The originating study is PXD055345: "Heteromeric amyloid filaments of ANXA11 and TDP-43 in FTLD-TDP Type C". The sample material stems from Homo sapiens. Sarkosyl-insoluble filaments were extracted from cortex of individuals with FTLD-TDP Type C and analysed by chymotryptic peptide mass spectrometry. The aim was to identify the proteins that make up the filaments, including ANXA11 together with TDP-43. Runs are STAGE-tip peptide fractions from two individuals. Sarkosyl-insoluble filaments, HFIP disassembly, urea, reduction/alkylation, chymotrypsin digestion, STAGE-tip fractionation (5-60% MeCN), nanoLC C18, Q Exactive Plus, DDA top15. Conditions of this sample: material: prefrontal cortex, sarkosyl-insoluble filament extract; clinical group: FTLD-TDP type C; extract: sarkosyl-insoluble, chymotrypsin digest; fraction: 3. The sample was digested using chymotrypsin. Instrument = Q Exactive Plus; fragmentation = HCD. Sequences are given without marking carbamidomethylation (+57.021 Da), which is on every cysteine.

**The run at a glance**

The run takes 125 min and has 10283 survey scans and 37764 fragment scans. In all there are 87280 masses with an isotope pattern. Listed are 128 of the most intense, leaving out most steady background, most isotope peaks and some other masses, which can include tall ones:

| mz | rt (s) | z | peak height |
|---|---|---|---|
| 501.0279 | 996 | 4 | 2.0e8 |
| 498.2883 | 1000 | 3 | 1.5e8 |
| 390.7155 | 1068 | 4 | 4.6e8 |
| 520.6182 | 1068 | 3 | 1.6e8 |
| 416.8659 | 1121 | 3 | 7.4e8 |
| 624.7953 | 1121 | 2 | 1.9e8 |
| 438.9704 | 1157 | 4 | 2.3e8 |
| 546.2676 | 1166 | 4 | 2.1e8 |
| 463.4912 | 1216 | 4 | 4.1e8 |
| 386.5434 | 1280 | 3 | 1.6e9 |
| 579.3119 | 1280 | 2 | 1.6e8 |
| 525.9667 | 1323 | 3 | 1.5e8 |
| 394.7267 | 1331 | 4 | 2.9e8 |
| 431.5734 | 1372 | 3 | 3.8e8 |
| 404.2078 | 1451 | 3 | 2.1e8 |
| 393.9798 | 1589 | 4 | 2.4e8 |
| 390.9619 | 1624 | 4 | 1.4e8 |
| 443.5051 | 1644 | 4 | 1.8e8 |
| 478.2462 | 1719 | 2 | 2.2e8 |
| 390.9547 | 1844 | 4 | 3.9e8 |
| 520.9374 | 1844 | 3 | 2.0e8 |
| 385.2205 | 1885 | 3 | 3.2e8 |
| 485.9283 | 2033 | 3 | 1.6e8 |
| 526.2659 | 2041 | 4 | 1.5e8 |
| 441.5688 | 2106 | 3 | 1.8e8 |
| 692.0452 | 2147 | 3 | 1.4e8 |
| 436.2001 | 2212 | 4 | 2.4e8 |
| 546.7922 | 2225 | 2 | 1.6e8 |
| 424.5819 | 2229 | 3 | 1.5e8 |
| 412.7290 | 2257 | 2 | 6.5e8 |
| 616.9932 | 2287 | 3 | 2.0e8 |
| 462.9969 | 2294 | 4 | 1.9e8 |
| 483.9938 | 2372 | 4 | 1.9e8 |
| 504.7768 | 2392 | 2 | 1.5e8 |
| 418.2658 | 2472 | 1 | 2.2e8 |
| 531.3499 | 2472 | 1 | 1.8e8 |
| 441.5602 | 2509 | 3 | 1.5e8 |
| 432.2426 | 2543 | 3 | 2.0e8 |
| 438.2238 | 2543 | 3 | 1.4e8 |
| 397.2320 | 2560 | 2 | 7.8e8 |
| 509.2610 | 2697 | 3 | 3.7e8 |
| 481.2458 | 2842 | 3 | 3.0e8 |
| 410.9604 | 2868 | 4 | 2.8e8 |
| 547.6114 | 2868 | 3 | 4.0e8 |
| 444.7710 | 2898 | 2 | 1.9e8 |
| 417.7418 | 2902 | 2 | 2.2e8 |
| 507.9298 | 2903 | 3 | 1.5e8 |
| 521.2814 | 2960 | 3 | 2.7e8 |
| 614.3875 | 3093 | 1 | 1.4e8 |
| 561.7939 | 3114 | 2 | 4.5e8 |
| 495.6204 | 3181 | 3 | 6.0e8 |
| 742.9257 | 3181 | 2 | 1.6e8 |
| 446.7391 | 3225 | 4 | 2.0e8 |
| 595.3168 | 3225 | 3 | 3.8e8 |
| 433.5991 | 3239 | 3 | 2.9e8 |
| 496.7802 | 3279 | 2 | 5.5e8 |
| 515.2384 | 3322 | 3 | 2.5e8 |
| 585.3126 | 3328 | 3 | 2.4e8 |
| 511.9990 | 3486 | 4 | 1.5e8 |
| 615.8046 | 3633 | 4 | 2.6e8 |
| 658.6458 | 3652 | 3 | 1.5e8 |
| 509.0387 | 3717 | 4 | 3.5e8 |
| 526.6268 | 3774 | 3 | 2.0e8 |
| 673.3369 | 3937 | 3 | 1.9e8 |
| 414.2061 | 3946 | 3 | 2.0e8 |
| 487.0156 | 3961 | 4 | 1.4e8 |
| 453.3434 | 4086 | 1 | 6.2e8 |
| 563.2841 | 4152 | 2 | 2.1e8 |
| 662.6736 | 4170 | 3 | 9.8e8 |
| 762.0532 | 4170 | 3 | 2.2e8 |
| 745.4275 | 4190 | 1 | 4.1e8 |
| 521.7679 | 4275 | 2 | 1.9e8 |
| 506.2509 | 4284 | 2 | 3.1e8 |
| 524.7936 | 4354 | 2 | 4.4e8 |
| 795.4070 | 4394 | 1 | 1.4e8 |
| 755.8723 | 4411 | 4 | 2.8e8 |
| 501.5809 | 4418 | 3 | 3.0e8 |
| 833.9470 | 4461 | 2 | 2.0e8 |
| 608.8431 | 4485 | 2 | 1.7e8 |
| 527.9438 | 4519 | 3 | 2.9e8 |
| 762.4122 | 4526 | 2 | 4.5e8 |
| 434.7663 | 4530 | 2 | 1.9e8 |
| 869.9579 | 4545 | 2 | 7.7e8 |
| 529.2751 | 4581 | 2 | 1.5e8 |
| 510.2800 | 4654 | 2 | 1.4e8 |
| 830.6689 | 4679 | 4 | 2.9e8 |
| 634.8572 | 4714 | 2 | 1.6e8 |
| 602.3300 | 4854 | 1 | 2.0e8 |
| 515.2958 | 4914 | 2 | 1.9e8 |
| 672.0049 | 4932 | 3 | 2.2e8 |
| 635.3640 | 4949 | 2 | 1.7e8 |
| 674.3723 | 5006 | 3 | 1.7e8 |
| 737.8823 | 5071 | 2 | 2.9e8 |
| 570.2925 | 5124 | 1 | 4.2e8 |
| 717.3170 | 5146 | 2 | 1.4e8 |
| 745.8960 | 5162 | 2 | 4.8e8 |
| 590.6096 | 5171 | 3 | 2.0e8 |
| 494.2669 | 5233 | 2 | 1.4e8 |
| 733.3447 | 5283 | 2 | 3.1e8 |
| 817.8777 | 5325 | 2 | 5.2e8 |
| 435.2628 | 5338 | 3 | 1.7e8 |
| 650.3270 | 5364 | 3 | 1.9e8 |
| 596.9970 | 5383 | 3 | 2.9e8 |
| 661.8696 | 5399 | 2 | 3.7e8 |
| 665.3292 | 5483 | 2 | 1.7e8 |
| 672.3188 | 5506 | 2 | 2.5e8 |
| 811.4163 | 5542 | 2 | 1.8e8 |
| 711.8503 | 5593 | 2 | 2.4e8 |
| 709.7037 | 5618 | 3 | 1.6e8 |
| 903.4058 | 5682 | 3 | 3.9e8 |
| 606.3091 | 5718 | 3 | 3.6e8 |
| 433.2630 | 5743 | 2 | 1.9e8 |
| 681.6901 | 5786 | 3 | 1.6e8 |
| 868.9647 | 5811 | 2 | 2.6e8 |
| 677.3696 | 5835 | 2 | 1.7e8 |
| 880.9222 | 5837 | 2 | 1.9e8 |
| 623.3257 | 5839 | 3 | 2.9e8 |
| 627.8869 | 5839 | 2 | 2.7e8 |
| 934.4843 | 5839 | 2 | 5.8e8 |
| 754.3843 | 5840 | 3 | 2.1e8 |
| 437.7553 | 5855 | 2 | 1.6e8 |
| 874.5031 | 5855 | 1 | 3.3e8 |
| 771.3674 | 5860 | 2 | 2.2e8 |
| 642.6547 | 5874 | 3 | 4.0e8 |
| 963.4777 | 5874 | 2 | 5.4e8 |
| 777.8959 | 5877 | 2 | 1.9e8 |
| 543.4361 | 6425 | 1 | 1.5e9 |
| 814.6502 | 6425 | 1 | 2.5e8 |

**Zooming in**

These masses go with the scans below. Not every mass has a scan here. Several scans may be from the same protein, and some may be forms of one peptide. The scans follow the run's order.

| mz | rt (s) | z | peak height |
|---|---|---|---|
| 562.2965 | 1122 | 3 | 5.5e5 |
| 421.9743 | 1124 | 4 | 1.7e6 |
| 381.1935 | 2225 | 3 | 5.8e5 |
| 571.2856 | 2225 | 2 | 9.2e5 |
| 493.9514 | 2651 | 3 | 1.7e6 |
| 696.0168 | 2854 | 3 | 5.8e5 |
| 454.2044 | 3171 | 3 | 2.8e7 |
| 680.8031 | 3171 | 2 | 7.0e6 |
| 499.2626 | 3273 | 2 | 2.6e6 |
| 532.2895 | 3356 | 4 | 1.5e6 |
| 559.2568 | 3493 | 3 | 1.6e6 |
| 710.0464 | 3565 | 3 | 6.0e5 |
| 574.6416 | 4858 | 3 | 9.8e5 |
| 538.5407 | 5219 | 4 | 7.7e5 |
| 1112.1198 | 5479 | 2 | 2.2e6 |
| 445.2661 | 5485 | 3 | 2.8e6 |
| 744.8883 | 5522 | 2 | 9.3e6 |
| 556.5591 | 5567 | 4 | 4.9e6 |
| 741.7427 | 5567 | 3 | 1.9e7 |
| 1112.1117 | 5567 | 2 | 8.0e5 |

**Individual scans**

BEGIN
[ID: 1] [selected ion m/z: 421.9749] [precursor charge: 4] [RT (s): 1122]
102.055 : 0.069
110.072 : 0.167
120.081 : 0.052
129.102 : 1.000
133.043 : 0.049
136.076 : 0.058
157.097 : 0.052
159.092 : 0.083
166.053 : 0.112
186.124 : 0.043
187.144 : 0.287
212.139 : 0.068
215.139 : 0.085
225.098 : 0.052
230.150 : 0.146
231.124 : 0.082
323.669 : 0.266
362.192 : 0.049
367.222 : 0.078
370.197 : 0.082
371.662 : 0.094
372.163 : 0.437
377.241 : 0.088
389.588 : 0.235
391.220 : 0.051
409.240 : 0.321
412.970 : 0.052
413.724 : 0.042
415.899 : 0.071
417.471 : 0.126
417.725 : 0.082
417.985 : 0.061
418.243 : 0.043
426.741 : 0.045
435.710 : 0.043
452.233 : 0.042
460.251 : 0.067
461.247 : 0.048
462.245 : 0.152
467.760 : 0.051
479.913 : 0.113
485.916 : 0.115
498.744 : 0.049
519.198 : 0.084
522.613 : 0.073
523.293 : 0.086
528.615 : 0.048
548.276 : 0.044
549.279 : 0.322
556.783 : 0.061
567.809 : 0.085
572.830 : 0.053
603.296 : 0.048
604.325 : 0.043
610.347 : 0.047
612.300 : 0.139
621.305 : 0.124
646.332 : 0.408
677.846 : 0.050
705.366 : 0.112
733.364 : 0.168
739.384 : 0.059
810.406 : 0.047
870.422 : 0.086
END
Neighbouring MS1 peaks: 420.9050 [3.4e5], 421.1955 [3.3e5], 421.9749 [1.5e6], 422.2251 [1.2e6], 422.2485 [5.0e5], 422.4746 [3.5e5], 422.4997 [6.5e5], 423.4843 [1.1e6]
Ranked matches: {"TKTLENKHSPSTRW": "confident"}
Source protein: Acyl-CoA synthetase short-chain family member 3, mitochondrial (ACSS3, Q9H6R3)
Matched peaks: 102.055 is imm. E | 110.072 is imm. H | 157.097 is b3-H2O++ | 159.092 is imm. W | 212.139 is b2-H2O | 230.150 is b2 | 323.669 is y5++ | 417.471 is p-H2O++++ | 417.725 is p-H2O++++ isotope | 452.233 is y11+++ | 462.245 is y3 | 467.760 is b8-H2O++ | 485.916 is y12+++ | 528.615 is y13+++ | 548.276 is y9-NH3++ | 549.279 is y4 | 556.783 is y9++ | 612.300 is y10-H2O++ | 621.305 is y10++ | 646.332 is y5 | 677.846 is y11++ | 733.364 is y6 | 870.422 is y7

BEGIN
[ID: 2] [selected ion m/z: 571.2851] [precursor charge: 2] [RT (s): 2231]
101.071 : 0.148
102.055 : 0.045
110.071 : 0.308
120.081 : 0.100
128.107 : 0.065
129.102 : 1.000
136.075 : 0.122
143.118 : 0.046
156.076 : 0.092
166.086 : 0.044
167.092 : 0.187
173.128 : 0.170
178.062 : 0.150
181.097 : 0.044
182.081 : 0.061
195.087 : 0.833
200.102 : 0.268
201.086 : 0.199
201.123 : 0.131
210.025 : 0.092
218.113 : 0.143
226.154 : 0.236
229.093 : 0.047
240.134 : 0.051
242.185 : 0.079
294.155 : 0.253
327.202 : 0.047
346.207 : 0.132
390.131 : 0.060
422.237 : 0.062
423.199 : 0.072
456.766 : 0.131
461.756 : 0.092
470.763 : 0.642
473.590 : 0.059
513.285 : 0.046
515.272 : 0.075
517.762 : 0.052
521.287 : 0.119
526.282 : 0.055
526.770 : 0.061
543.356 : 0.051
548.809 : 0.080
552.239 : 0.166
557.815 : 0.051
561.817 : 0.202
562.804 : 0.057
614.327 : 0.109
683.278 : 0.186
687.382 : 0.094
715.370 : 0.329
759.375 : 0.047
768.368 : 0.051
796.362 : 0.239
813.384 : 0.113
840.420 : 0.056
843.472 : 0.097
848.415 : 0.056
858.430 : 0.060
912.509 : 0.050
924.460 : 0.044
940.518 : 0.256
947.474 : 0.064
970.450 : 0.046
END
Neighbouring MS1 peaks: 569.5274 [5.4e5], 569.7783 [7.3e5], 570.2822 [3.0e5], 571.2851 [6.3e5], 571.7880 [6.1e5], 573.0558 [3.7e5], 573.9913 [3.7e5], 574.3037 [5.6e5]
Ranked matches: {"GHVEEMLKQA": "confident"}
Source protein: Acyl-CoA synthetase short-chain family member 3, mitochondrial (ACSS3, Q9H6R3)
Matched peaks: 101.071 is imm. Q | 102.055 is imm. E | 110.071 is imm. H | 167.092 is a2 | 195.087 is b2 | 200.102 is y2-H2O | 201.086 is y2-NH3 | 218.113 is y2 | 294.155 is b3 | 346.207 is y3 | 390.131 is int EEM | 423.199 is b4 | 517.762 is b9-H2O++ | 552.239 is b5 | 683.278 is b6 | 768.368 is a7 | 796.362 is b7 | 848.415 is y7 | 924.460 is b8

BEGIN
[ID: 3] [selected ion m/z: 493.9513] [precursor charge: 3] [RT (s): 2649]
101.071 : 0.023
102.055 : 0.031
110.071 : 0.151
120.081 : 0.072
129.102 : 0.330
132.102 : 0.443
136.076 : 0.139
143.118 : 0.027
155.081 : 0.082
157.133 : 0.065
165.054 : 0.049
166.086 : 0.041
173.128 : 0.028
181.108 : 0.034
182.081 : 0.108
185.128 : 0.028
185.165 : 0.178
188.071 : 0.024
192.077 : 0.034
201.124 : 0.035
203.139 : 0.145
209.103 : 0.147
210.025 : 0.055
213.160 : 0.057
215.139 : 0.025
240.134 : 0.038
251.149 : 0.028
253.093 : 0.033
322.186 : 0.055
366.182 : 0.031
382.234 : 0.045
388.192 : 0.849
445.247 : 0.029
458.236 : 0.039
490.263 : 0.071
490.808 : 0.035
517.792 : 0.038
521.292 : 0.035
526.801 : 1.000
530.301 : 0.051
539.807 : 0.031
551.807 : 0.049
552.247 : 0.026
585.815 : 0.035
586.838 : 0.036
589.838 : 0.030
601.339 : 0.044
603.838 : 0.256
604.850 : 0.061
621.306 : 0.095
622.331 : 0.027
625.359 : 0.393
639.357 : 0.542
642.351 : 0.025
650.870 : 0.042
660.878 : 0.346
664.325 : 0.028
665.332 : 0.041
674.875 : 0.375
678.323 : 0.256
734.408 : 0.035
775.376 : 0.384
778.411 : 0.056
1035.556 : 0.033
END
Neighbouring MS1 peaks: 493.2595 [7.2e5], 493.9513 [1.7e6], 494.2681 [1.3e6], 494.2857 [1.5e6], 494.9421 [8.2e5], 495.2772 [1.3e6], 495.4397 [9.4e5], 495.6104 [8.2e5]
Ranked matches: {"AIRAIRQQDPGAAL": "probable"}
Source protein: Acyl-CoA synthetase short-chain family member 3, mitochondrial (ACSS3, Q9H6R3)
Matched peaks: 101.071 is imm. Q | 132.102 is y1 | 157.133 is a2 | 185.128 is b2 | 203.139 is y2 | 517.792 is b9-H2O++ | 526.801 is b9++ | 603.838 is b11++ | 639.357 is b12++ | 674.875 is b13++

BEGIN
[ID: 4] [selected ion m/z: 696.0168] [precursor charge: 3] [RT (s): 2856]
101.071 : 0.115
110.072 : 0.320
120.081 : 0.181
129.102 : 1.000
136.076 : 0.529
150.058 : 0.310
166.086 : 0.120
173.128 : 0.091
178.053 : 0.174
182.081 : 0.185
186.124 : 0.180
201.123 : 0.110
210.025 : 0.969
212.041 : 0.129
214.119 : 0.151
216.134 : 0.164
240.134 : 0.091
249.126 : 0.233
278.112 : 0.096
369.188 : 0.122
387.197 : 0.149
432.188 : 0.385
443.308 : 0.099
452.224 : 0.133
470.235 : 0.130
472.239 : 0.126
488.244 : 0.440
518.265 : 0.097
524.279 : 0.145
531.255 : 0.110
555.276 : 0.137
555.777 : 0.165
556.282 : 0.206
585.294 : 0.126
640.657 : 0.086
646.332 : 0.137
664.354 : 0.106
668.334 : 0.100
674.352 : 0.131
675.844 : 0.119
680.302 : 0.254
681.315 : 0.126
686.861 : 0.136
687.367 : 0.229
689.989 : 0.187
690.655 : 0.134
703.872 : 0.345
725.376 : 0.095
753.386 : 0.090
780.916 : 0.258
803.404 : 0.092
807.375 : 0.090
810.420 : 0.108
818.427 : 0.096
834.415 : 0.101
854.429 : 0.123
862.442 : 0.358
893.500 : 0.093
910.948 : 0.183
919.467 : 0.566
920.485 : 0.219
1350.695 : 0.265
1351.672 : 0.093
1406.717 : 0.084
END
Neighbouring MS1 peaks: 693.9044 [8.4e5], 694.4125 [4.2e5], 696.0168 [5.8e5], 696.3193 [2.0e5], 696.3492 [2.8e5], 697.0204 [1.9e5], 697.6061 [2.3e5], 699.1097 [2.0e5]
Ranked matches: {"GNSKTPPPGQAGKSVPGYNVM": "probable"}
Source protein: Acyl-CoA synthetase short-chain family member 3, mitochondrial (ACSS3, Q9H6R3)
Matched peaks: 101.071 is imm. Q | 136.076 is imm. Y | 150.058 is y1 | 249.126 is y2 | 369.188 is b4-H2O | 387.197 is b4 | 432.188 is int PGYN | 470.235 is b5-H2O | 488.244 is b5 | 518.265 is b11++ | 531.255 is int PGYNV | 585.294 is b6 | 664.354 is b7-H2O | 680.302 is y6 | 703.872 is b15++ | 780.916 is b17++ | 818.427 is b9-H2O | 862.442 is b18++ | 910.948 is b19-NH3++ | 919.467 is b19++ | 1406.717 is b15

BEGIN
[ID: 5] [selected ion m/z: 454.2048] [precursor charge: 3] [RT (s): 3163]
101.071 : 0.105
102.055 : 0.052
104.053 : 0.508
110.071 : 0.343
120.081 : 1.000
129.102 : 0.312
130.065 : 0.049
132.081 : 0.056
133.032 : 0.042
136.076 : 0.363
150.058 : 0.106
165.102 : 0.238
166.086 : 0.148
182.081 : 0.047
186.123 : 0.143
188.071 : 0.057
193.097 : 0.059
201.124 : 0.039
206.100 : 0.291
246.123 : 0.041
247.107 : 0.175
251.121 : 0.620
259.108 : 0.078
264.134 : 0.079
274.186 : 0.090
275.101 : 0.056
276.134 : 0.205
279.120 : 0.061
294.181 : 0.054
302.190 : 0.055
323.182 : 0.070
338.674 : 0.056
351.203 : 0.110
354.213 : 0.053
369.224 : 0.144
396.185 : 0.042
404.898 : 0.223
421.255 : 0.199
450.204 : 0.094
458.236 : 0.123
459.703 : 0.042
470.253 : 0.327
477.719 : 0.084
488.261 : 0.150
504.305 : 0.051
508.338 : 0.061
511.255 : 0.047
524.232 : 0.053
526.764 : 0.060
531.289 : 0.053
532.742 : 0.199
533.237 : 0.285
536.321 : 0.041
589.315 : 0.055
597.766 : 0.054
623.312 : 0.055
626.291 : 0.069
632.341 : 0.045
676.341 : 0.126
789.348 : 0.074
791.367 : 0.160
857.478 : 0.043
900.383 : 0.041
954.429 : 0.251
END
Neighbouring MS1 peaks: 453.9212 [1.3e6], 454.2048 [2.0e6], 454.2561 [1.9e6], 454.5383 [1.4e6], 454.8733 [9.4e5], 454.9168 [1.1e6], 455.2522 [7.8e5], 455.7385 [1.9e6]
Ranked matches: {"MFQYDSTHGKF": "confident"}
Source protein: Glyceraldehyde-3-phosphate dehydrogenase (GAPDH, P04406)
Matched peaks: 101.071 is imm. Q | 104.053 is imm. M | 110.071 is imm. H | 120.081 is imm. F | 136.076 is imm. Y | 166.086 is y1 | 186.123 is int GK | 251.121 is a2 | 276.134 is int FQ | 294.181 is y2 | 323.182 is int HGK | 338.674 is y6++ | 351.203 is y3 | 396.185 is y7++ | 470.253 is y4-H2O | 477.719 is y8++ | 488.261 is y4 | 532.742 is y9-H2O++ | 533.237 is y9-NH3++ | 589.315 is y5 | 676.341 is y6 | 791.367 is y7 | 954.429 is y8

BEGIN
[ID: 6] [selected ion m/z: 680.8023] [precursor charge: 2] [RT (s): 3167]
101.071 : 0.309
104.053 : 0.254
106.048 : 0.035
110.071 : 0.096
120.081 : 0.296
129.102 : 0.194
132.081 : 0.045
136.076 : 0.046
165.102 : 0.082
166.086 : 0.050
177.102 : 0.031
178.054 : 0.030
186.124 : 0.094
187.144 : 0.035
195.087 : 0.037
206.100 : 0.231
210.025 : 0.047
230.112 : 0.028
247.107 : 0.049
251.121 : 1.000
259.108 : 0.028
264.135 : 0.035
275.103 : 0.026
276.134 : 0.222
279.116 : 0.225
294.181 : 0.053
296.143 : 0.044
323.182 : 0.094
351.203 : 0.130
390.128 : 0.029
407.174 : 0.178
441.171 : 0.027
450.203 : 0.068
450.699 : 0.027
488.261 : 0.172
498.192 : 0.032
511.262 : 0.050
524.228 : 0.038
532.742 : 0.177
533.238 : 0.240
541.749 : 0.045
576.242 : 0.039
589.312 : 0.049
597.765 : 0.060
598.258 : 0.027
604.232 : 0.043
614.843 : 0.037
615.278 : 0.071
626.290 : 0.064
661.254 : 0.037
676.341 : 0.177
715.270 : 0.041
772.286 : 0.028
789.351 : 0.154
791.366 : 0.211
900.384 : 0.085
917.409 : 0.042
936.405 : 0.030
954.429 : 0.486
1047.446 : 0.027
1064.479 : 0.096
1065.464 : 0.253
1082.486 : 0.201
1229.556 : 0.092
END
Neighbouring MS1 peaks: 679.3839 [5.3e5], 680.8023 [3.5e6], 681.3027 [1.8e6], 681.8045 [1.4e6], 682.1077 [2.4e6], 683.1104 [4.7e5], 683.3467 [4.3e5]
Same neutral mass as scan 5, at another charge and at about the same time. The peaks in common include that scan's y1, y2, y3, y4, y5, y6, y7 and y8.
Ranked matches: {"MFQYDSTHGKF": "confident"}
Source protein: Glyceraldehyde-3-phosphate dehydrogenase (GAPDH, P04406)
Matched peaks: 101.071 is imm. Q | 104.053 is imm. M | 110.071 is imm. H | 120.081 is imm. F | 136.076 is imm. Y | 166.086 is y1 | 186.124 is int GK | 195.087 is int HG | 251.121 is a2 | 276.134 is int FQ | 279.116 is b2 | 294.181 is y2 | 323.182 is int HGK | 351.203 is y3 | 407.174 is b3 | 441.171 is int DSTH | 488.261 is y4 | 532.742 is y9-H2O++ | 533.238 is y9-NH3++ | 541.749 is y9++ | 589.312 is y5 | 598.258 is b10++ | 615.278 is y10++ | 676.341 is y6 | 791.366 is y7 | 954.429 is y8 | 1064.479 is y9-H2O | 1065.464 is y9-NH3 | 1082.486 is y9 | 1229.556 is y10

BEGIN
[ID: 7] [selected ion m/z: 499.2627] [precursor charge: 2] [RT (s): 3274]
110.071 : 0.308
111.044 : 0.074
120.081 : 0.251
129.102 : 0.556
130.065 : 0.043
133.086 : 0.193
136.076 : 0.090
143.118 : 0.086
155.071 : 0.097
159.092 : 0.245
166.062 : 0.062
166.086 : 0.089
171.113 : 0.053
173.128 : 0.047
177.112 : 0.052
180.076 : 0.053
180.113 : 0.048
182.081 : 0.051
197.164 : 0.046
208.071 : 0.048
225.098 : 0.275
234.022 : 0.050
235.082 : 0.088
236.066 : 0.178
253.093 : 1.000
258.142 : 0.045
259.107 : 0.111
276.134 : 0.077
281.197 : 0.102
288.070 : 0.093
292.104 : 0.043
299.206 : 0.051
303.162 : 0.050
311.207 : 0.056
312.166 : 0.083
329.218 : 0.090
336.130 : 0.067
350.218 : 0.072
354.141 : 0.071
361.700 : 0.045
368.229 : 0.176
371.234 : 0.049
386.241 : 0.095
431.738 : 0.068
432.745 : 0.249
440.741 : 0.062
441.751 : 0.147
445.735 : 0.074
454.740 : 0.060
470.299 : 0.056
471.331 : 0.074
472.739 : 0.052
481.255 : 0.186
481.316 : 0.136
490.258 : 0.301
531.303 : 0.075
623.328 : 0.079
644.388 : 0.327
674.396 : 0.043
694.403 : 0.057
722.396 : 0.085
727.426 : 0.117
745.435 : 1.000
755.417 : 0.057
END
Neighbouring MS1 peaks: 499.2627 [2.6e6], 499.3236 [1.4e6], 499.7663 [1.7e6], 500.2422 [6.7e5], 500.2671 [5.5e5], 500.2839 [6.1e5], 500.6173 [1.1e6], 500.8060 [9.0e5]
Ranked matches: {"DHTLRVWA": "confident"}
Source protein: Guanine nucleotide-binding protein subunit beta-5 (GNB5, O14775)
Matched peaks: 110.071 is imm. H | 159.092 is imm. W | 225.098 is a2 | 235.082 is b2-H2O | 253.093 is b2 | 276.134 is y2 | 303.162 is b5-H2O++ | 312.166 is b5++ | 336.130 is b3-H2O | 354.141 is b3 | 361.700 is b6++ | 432.745 is y7-H2O++ | 441.751 is y7++ | 445.735 is b7-H2O++ | 454.740 is b7++ | 490.258 is p-H2O++ | 531.303 is y4 | 623.328 is b5 | 644.388 is y5 | 694.403 is a6 | 722.396 is b6 | 727.426 is y6-H2O | 745.435 is y6

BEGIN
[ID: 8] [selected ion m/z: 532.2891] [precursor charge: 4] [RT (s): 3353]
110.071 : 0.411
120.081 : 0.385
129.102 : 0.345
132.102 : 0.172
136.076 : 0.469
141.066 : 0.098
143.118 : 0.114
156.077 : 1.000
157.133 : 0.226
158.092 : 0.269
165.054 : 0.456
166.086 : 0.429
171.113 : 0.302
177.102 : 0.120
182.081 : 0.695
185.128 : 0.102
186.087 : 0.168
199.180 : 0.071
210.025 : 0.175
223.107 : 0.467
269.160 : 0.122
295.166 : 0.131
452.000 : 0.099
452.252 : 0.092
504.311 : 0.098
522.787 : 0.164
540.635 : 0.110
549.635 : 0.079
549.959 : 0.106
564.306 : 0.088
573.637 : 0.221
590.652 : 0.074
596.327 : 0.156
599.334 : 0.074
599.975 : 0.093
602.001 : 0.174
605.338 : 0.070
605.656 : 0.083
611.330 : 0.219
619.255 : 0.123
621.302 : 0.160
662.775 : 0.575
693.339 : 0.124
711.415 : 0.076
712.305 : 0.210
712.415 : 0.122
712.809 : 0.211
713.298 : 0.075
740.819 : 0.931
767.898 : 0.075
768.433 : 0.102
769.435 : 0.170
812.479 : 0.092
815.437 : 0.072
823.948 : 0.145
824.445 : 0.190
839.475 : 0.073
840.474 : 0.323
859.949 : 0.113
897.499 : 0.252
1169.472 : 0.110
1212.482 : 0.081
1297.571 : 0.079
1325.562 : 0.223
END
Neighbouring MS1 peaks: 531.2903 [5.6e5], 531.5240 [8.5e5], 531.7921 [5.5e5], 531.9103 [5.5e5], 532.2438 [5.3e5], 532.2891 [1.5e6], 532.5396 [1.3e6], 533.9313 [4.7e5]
Ranked matches: {"NAVDRHIENGKGDKIAIIY": "probable"}
Source protein: Acyl-CoA synthetase short-chain family member 3, mitochondrial (ACSS3, Q9H6R3)
Matched peaks: 110.071 is imm. H | 136.076 is imm. Y | 158.092 is a2 | 182.081 is y1 | 186.087 is b2 | 295.166 is y2 | 549.959 is b15+++ | 573.637 is b16+++ | 611.330 is b17+++ | 693.339 is b6 | 767.898 is b14++ | 859.949 is b16++

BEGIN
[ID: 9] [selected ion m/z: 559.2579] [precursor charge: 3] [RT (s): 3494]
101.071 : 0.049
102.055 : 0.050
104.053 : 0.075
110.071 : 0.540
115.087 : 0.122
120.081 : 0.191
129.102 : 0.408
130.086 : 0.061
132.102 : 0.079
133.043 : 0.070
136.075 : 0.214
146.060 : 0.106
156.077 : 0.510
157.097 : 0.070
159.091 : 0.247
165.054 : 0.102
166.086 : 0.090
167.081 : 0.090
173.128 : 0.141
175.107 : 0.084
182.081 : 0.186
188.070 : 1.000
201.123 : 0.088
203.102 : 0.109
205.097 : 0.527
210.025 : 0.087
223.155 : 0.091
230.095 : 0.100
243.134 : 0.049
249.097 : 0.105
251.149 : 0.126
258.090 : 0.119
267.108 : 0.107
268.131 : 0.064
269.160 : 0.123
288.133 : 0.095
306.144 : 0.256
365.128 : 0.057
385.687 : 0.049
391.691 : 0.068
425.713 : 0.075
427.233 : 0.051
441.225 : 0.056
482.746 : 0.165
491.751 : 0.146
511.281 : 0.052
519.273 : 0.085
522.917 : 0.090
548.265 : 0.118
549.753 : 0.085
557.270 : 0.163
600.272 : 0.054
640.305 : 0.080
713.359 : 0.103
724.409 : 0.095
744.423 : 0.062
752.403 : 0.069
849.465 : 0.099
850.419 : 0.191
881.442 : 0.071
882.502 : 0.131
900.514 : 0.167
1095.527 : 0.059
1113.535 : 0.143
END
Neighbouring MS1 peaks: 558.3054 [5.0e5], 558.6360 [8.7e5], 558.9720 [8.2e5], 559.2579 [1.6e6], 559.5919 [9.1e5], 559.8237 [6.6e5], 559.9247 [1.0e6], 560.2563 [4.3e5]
Ranked matches: {"TTNKEHAVTMPCTW": "confident"}
Source protein: Guanine nucleotide-binding protein subunit beta-5 (GNB5, O14775)
Matched peaks: 102.055 is imm. E | 104.053 is imm. M | 110.071 is imm. H | 133.043 is imm. C(cam) | 159.091 is imm. W | 175.107 is a2 | 203.102 is b2 | 205.097 is y1 | 288.133 is y2-H2O | 306.144 is y2 | 391.691 is b7++ | 427.233 is b4-H2O | 441.225 is b8++ | 482.746 is b9-H2O++ | 491.751 is b9++ | 548.265 is b10-H2O++ | 557.270 is b10++ | 881.442 is b8 | 1095.527 is b10-H2O | 1113.535 is b10

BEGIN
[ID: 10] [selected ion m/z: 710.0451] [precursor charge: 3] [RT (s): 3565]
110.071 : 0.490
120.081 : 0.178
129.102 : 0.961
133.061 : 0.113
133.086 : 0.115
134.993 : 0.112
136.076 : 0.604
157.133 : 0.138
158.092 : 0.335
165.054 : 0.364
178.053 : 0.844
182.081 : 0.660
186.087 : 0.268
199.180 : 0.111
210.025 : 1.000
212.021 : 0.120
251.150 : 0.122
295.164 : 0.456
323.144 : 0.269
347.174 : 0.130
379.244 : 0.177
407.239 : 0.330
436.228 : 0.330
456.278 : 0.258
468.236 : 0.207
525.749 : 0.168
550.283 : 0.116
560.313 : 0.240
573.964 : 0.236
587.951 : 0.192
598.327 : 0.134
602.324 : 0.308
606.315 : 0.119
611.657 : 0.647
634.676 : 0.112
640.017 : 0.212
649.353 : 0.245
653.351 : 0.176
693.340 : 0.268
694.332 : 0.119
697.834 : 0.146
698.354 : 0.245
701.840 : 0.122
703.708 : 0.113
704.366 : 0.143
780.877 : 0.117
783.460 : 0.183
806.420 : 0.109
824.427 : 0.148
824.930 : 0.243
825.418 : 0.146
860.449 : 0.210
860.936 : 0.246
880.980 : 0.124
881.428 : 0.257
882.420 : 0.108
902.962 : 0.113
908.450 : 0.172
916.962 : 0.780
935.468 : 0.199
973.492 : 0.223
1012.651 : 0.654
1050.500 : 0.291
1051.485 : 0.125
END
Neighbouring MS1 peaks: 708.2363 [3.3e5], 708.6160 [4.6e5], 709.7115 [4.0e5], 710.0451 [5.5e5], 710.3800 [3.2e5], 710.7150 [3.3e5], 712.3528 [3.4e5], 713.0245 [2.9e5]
Ranked matches: {"NAVDRHIEN[Deamidated]GKGDKIAIIY via the M+1 peak": "probable"}
Source protein: Acyl-CoA synthetase short-chain family member 3, mitochondrial (ACSS3, Q9H6R3)
Matched peaks: 110.071 is imm. H | 136.076 is imm. Y | 158.092 is a2 | 182.081 is y1 | 186.087 is b2 | 295.164 is y2 | 347.174 is b6++ | 468.236 is b8++ | 525.749 is b9++ | 693.340 is b6 | 703.708 is p-H2O+++ | 806.420 is b7 | 824.930 is b15++ | 860.449 is b16++ | 935.468 is b8 | 1050.500 is b9

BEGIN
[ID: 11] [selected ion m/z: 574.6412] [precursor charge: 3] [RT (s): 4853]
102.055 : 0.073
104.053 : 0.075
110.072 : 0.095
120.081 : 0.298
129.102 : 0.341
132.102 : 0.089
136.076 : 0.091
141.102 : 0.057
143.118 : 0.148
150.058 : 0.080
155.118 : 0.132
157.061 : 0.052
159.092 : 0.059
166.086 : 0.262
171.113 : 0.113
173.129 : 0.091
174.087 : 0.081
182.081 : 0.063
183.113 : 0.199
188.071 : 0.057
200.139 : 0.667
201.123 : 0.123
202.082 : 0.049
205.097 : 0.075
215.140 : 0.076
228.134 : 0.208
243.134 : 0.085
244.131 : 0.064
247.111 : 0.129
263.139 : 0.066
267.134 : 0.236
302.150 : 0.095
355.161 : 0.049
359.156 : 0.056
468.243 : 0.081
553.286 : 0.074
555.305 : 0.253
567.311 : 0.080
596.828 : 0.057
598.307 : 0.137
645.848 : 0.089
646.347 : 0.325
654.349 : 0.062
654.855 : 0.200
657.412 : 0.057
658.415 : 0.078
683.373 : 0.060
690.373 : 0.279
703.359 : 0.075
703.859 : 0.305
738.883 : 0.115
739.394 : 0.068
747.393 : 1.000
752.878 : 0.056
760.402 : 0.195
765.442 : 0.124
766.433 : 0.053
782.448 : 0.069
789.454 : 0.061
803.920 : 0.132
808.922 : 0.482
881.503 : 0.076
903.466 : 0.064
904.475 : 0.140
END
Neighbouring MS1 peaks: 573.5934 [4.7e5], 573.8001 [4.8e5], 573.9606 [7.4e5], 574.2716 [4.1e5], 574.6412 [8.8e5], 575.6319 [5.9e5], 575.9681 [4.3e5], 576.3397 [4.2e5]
Ranked matches: unassigned

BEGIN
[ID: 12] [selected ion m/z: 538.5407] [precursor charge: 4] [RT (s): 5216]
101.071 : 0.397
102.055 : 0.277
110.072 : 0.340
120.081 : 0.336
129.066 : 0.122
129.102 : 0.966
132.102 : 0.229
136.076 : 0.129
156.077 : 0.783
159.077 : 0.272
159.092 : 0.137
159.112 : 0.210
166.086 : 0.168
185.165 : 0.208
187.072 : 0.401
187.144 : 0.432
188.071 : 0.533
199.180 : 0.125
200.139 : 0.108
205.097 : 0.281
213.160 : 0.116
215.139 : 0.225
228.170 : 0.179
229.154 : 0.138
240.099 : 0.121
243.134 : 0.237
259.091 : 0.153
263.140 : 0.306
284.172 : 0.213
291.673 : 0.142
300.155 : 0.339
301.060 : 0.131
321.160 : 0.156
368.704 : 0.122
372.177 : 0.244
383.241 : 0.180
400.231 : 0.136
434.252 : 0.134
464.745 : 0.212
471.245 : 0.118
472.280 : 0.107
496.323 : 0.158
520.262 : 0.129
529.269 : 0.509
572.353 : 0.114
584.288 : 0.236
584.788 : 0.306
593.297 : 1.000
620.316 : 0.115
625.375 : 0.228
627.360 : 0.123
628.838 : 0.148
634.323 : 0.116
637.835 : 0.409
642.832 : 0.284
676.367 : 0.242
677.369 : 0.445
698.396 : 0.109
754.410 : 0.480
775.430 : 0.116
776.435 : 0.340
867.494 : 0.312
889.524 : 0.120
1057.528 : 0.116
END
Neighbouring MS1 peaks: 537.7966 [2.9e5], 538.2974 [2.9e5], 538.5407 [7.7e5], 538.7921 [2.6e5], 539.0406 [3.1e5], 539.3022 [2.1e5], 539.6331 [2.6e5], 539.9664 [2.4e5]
Ranked matches: {"RKDINATEEQVLEEIVKH": "confident"}
Source protein: Acyl-CoA synthetase short-chain family member 3, mitochondrial (ACSS3, Q9H6R3)
Matched peaks: 101.071 is imm. Q | 102.055 is imm. E | 110.072 is imm. H | 156.077 is y1 | 284.172 is y2 | 368.704 is y6-H2O++ | 372.177 is int LEE | 383.241 is y3 | 400.231 is b3 | 434.252 is y7++ | 464.745 is b8++ | 471.245 is int VLEE | 496.323 is y4 | 520.262 is b9-H2O++ | 529.269 is b9++ | 584.288 is b10-H2O++ | 584.788 is b10-NH3++ | 593.297 is b10++ | 627.360 is b5 | 634.323 is b11-NH3++ | 642.832 is b11++ | 698.396 is b6 | 754.410 is y6 | 867.494 is y7 | 1057.528 is b9

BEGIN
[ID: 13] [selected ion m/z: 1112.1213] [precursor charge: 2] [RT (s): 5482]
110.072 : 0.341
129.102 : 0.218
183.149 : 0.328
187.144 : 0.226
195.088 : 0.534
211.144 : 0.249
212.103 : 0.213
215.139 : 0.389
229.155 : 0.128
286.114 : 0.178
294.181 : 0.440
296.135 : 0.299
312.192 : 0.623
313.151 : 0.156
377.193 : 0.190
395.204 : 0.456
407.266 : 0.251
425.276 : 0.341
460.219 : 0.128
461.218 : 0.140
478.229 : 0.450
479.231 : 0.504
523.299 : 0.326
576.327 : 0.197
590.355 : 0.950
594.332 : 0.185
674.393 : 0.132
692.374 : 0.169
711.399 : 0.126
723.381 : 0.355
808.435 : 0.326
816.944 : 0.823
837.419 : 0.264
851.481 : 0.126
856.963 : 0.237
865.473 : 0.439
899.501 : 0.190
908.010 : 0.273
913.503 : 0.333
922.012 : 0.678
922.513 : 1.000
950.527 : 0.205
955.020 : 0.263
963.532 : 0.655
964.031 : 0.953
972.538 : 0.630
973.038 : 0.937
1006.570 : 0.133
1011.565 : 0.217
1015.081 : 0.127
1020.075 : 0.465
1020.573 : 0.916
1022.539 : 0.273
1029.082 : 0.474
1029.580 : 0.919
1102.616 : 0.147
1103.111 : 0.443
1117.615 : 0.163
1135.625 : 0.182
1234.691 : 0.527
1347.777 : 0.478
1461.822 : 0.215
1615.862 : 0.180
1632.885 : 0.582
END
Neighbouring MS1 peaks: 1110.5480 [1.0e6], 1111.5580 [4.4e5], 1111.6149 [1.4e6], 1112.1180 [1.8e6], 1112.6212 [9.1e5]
Ranked matches: {"HGTVKAENGKLVINGNPITIF via the M+1 peak": "confident"}
Source protein: Glyceraldehyde-3-phosphate dehydrogenase (GAPDH, P04406)
Matched peaks: 110.072 is imm. H | 183.149 is int PI-CO | 187.144 is int IT-CO | 195.088 is b2 | 211.144 is int PI | 212.103 is int NP | 215.139 is int IT | 286.114 is int NGN | 294.181 is int PIT-H2O | 296.135 is b3 | 312.192 is int PIT | 377.193 is b4-H2O | 395.204 is b4 | 425.276 is int PITI | 523.299 is b5 | 576.327 is b6-H2O | 590.355 is y5 | 594.332 is b6 | 674.393 is b13++ | 723.381 is b7 | 808.435 is b16-NH3++ | 816.944 is b16++ | 837.419 is b8 | 856.963 is b17-NH3++ | 865.473 is b17++ | 913.503 is b18-NH3++ | 922.012 is b18++ | 922.513 is b18++ isotope | 963.532 is b19-H2O++ | 964.031 is b19-NH3++ | 972.538 is b19++ | 973.038 is b19++ isotope | 1020.075 is b20-H2O++ | 1020.573 is b20-NH3++ | 1022.539 is b10 | 1029.082 is b20++ | 1029.580 is b20++ isotope | 1102.616 is p-H2O++ | 1103.111 is p-NH3++ | 1117.615 is b11-H2O | 1135.625 is b11 | 1234.691 is b12 | 1347.777 is b13 | 1461.822 is b14 | 1615.862 is b16-NH3 | 1632.885 is b16

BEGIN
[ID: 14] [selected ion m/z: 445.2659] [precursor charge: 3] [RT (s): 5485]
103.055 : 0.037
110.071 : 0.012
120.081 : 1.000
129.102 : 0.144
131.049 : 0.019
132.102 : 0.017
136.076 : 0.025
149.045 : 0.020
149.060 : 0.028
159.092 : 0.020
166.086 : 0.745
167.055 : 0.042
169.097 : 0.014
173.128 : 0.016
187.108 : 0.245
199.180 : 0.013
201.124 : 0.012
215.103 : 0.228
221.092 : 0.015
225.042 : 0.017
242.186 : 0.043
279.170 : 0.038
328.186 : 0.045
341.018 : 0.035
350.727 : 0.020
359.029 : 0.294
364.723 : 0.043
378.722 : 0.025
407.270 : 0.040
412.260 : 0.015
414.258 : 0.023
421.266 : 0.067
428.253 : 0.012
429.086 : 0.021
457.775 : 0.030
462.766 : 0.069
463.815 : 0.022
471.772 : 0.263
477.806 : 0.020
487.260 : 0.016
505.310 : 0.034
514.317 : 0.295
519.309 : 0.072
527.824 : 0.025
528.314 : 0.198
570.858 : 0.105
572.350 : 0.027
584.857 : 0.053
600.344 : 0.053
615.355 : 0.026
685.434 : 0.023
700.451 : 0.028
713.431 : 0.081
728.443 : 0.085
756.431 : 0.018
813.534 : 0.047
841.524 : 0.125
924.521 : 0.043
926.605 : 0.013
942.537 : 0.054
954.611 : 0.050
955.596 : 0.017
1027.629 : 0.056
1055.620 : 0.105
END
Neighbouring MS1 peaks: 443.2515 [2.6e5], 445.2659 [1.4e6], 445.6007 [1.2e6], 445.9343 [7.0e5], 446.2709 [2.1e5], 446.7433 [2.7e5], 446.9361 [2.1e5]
Ranked matches: {"DVLKGSRVSILF": "confident"}
Source protein: Guanine nucleotide-binding protein subunit beta-5 (GNB5, O14775)
Matched peaks: 120.081 is imm. F | 166.086 is y1 | 173.128 is int SI-CO | 187.108 is a2 | 201.124 is int SI | 215.103 is b2 | 242.186 is int LK | 279.170 is y2 | 328.186 is b3 | 378.722 is b7++ | 428.253 is b8++ | 462.766 is b9-H2O++ | 471.772 is b9++ | 519.309 is b10-H2O++ | 528.314 is b10++ | 584.857 is b11++ | 728.443 is a7 | 756.431 is b7 | 924.521 is b9-H2O | 942.537 is b9 | 1027.629 is a10 | 1055.620 is b10

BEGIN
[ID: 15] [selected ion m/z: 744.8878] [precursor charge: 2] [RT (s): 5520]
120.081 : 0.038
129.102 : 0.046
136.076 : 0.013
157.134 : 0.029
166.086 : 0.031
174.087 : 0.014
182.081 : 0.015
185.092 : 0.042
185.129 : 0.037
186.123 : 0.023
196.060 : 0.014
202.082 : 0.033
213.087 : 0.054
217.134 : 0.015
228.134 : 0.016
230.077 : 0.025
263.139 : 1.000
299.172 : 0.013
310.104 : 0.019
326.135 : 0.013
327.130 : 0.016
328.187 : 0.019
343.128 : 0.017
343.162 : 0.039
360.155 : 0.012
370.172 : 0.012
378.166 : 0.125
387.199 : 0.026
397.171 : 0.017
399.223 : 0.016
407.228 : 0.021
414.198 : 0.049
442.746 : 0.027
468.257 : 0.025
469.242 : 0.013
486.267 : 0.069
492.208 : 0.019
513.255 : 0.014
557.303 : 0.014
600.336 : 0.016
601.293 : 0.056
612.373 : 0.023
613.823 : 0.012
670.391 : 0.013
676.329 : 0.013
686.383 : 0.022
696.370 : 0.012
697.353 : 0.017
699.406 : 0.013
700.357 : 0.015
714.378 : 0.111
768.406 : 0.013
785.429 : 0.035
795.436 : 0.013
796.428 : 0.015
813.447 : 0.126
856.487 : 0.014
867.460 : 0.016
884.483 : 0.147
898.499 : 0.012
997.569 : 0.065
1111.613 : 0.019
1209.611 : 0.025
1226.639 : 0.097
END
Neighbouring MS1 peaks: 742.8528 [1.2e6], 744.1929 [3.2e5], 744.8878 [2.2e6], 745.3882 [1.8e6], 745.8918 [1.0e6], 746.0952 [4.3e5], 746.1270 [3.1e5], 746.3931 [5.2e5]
Ranked matches: {"NSGKVDIVAINDPF": "confident"}
Source protein: Glyceraldehyde-3-phosphate dehydrogenase (GAPDH, P04406)
Matched peaks: 120.081 is imm. F | 157.134 is int AI-CO | 166.086 is y1 | 174.087 is a2 | 185.092 is int DP-CO | 185.129 is int AI | 186.123 is int GK | 202.082 is b2 | 213.087 is int DP | 228.134 is int IN | 230.077 is int ND | 263.139 is y2 | 299.172 is int AIN | 327.130 is int NDP | 328.187 is int VDI | 343.162 is int IND | 360.155 is y3-H2O | 370.172 is b4-NH3 | 378.166 is y3 | 387.199 is b4 | 399.223 is int DIVA | 407.228 is b8++ | 414.198 is int AIND | 442.746 is b9++ | 468.257 is b5-H2O | 469.242 is b5-NH3 | 486.267 is b5 | 492.208 is y4 | 601.293 is b6 | 613.823 is b12++ | 676.329 is y6 | 686.383 is a7 | 696.370 is b7-H2O | 697.353 is b7-NH3 | 714.378 is b7 | 795.436 is b8-H2O | 813.447 is b8 | 856.487 is a9 | 867.460 is b9-NH3 | 884.483 is b9 | 997.569 is b10 | 1111.613 is b11 | 1209.611 is b12-NH3 | 1226.639 is b12

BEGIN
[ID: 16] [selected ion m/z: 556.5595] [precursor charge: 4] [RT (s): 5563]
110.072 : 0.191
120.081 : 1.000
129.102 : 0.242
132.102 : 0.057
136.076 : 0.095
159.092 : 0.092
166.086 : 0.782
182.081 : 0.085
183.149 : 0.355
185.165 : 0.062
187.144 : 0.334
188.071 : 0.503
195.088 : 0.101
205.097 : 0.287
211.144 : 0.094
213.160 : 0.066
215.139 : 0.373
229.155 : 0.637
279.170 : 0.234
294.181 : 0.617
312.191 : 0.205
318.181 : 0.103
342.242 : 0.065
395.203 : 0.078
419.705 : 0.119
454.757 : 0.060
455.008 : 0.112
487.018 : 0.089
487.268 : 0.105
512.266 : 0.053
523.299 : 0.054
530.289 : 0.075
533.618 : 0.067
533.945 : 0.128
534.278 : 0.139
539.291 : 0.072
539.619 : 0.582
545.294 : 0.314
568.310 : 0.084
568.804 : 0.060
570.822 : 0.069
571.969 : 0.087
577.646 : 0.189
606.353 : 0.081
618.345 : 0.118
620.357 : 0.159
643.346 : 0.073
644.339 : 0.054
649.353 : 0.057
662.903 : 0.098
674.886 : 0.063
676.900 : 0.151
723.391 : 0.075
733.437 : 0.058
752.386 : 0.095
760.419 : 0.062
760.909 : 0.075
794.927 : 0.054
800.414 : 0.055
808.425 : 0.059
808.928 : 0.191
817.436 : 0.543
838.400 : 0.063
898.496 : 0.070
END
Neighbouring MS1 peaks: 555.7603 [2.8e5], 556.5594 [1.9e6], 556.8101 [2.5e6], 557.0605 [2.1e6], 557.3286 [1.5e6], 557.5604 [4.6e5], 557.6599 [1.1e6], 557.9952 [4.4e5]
Ranked matches: {"HGTVKAEN[Deamidated]GKLVINGNPITIF": "probable"}
Source protein: Glyceraldehyde-3-phosphate dehydrogenase (GAPDH, P04406)
Matched peaks: 110.072 is imm. H | 120.081 is imm. F | 166.086 is y1 | 195.088 is b2 | 279.170 is y2 | 294.181 is int PIT-H2O | 312.191 is int PIT | 395.203 is b4 | 419.705 is b8++ | 512.266 is b10++ | 523.299 is b5 | 545.294 is b16+++ | 568.804 is b11++ | 577.646 is b17+++ | 618.345 is b12++ | 674.886 is b13++ | 760.419 is b15++ | 808.425 is b16-H2O++ | 808.928 is b16-NH3++ | 817.436 is b16++ | 838.400 is b8

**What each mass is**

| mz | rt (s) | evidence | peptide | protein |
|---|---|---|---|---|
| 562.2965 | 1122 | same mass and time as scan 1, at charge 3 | TKTLENKHSPSTRW | ACSS3 |
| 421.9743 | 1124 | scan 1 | TKTLENKHSPSTRW | ACSS3 |
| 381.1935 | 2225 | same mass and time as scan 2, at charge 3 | GHVEEMLKQA | ACSS3 |
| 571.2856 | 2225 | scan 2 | GHVEEMLKQA | ACSS3 |
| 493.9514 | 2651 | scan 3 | AIRAIRQQDPGAAL | ACSS3 |
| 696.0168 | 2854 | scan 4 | GNSKTPPPGQAGKSVPGYNVM | ACSS3 |
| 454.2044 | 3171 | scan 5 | MFQYDSTHGKF | GAPDH |
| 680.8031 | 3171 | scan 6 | MFQYDSTHGKF | GAPDH |
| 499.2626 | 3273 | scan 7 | DHTLRVWA | GNB5 |
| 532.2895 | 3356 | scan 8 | NAVDRHIENGKGDKIAIIY | ACSS3 |
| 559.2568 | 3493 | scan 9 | TTNKEHAVTMPCTW | GNB5 |
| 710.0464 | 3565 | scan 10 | NAVDRHIEN[Deamidated]GKGDKIAIIY via the M+1 peak | ACSS3 |
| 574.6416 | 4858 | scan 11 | unassigned | - |
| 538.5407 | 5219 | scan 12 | RKDINATEEQVLEEIVKH | ACSS3 |
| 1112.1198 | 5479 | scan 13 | HGTVKAENGKLVINGNPITIF via the M+1 peak | GAPDH |
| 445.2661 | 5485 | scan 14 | DVLKGSRVSILF | GNB5 |
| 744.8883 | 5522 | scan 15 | NSGKVDIVAINDPF | GAPDH |
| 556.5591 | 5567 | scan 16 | HGTVKAEN[Deamidated]GKLVINGNPITIF | GAPDH |
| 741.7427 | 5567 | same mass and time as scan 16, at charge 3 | HGTVKAEN[Deamidated]GKLVINGNPITIF | GAPDH |
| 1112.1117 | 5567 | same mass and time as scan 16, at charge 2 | HGTVKAEN[Deamidated]GKLVINGNPITIF | GAPDH |

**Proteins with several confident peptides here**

- Scans 1, 2, 3, 4, 8, 10 and 12: 6 peptides of Acyl-CoA synthetase short-chain family member 3, mitochondrial (ACSS3, Q9H6R3). These scans cover residues 91-104, 115-133, 396-409, 465-485, 605-622 and 677-686 of its 686 residues.
- Scans 5, 6, 13, 15 and 16: 3 peptides of Glyceraldehyde-3-phosphate dehydrogenase (GAPDH, P04406). These scans cover residues 24-37 and 46-77 of its 335 residues.
- Scans 7, 9 and 14: 3 peptides of Guanine nucleotide-binding protein subunit beta-5 (GNB5, O14775). These scans cover residues 136-149, 353-364 and 388-395 of its 395 residues.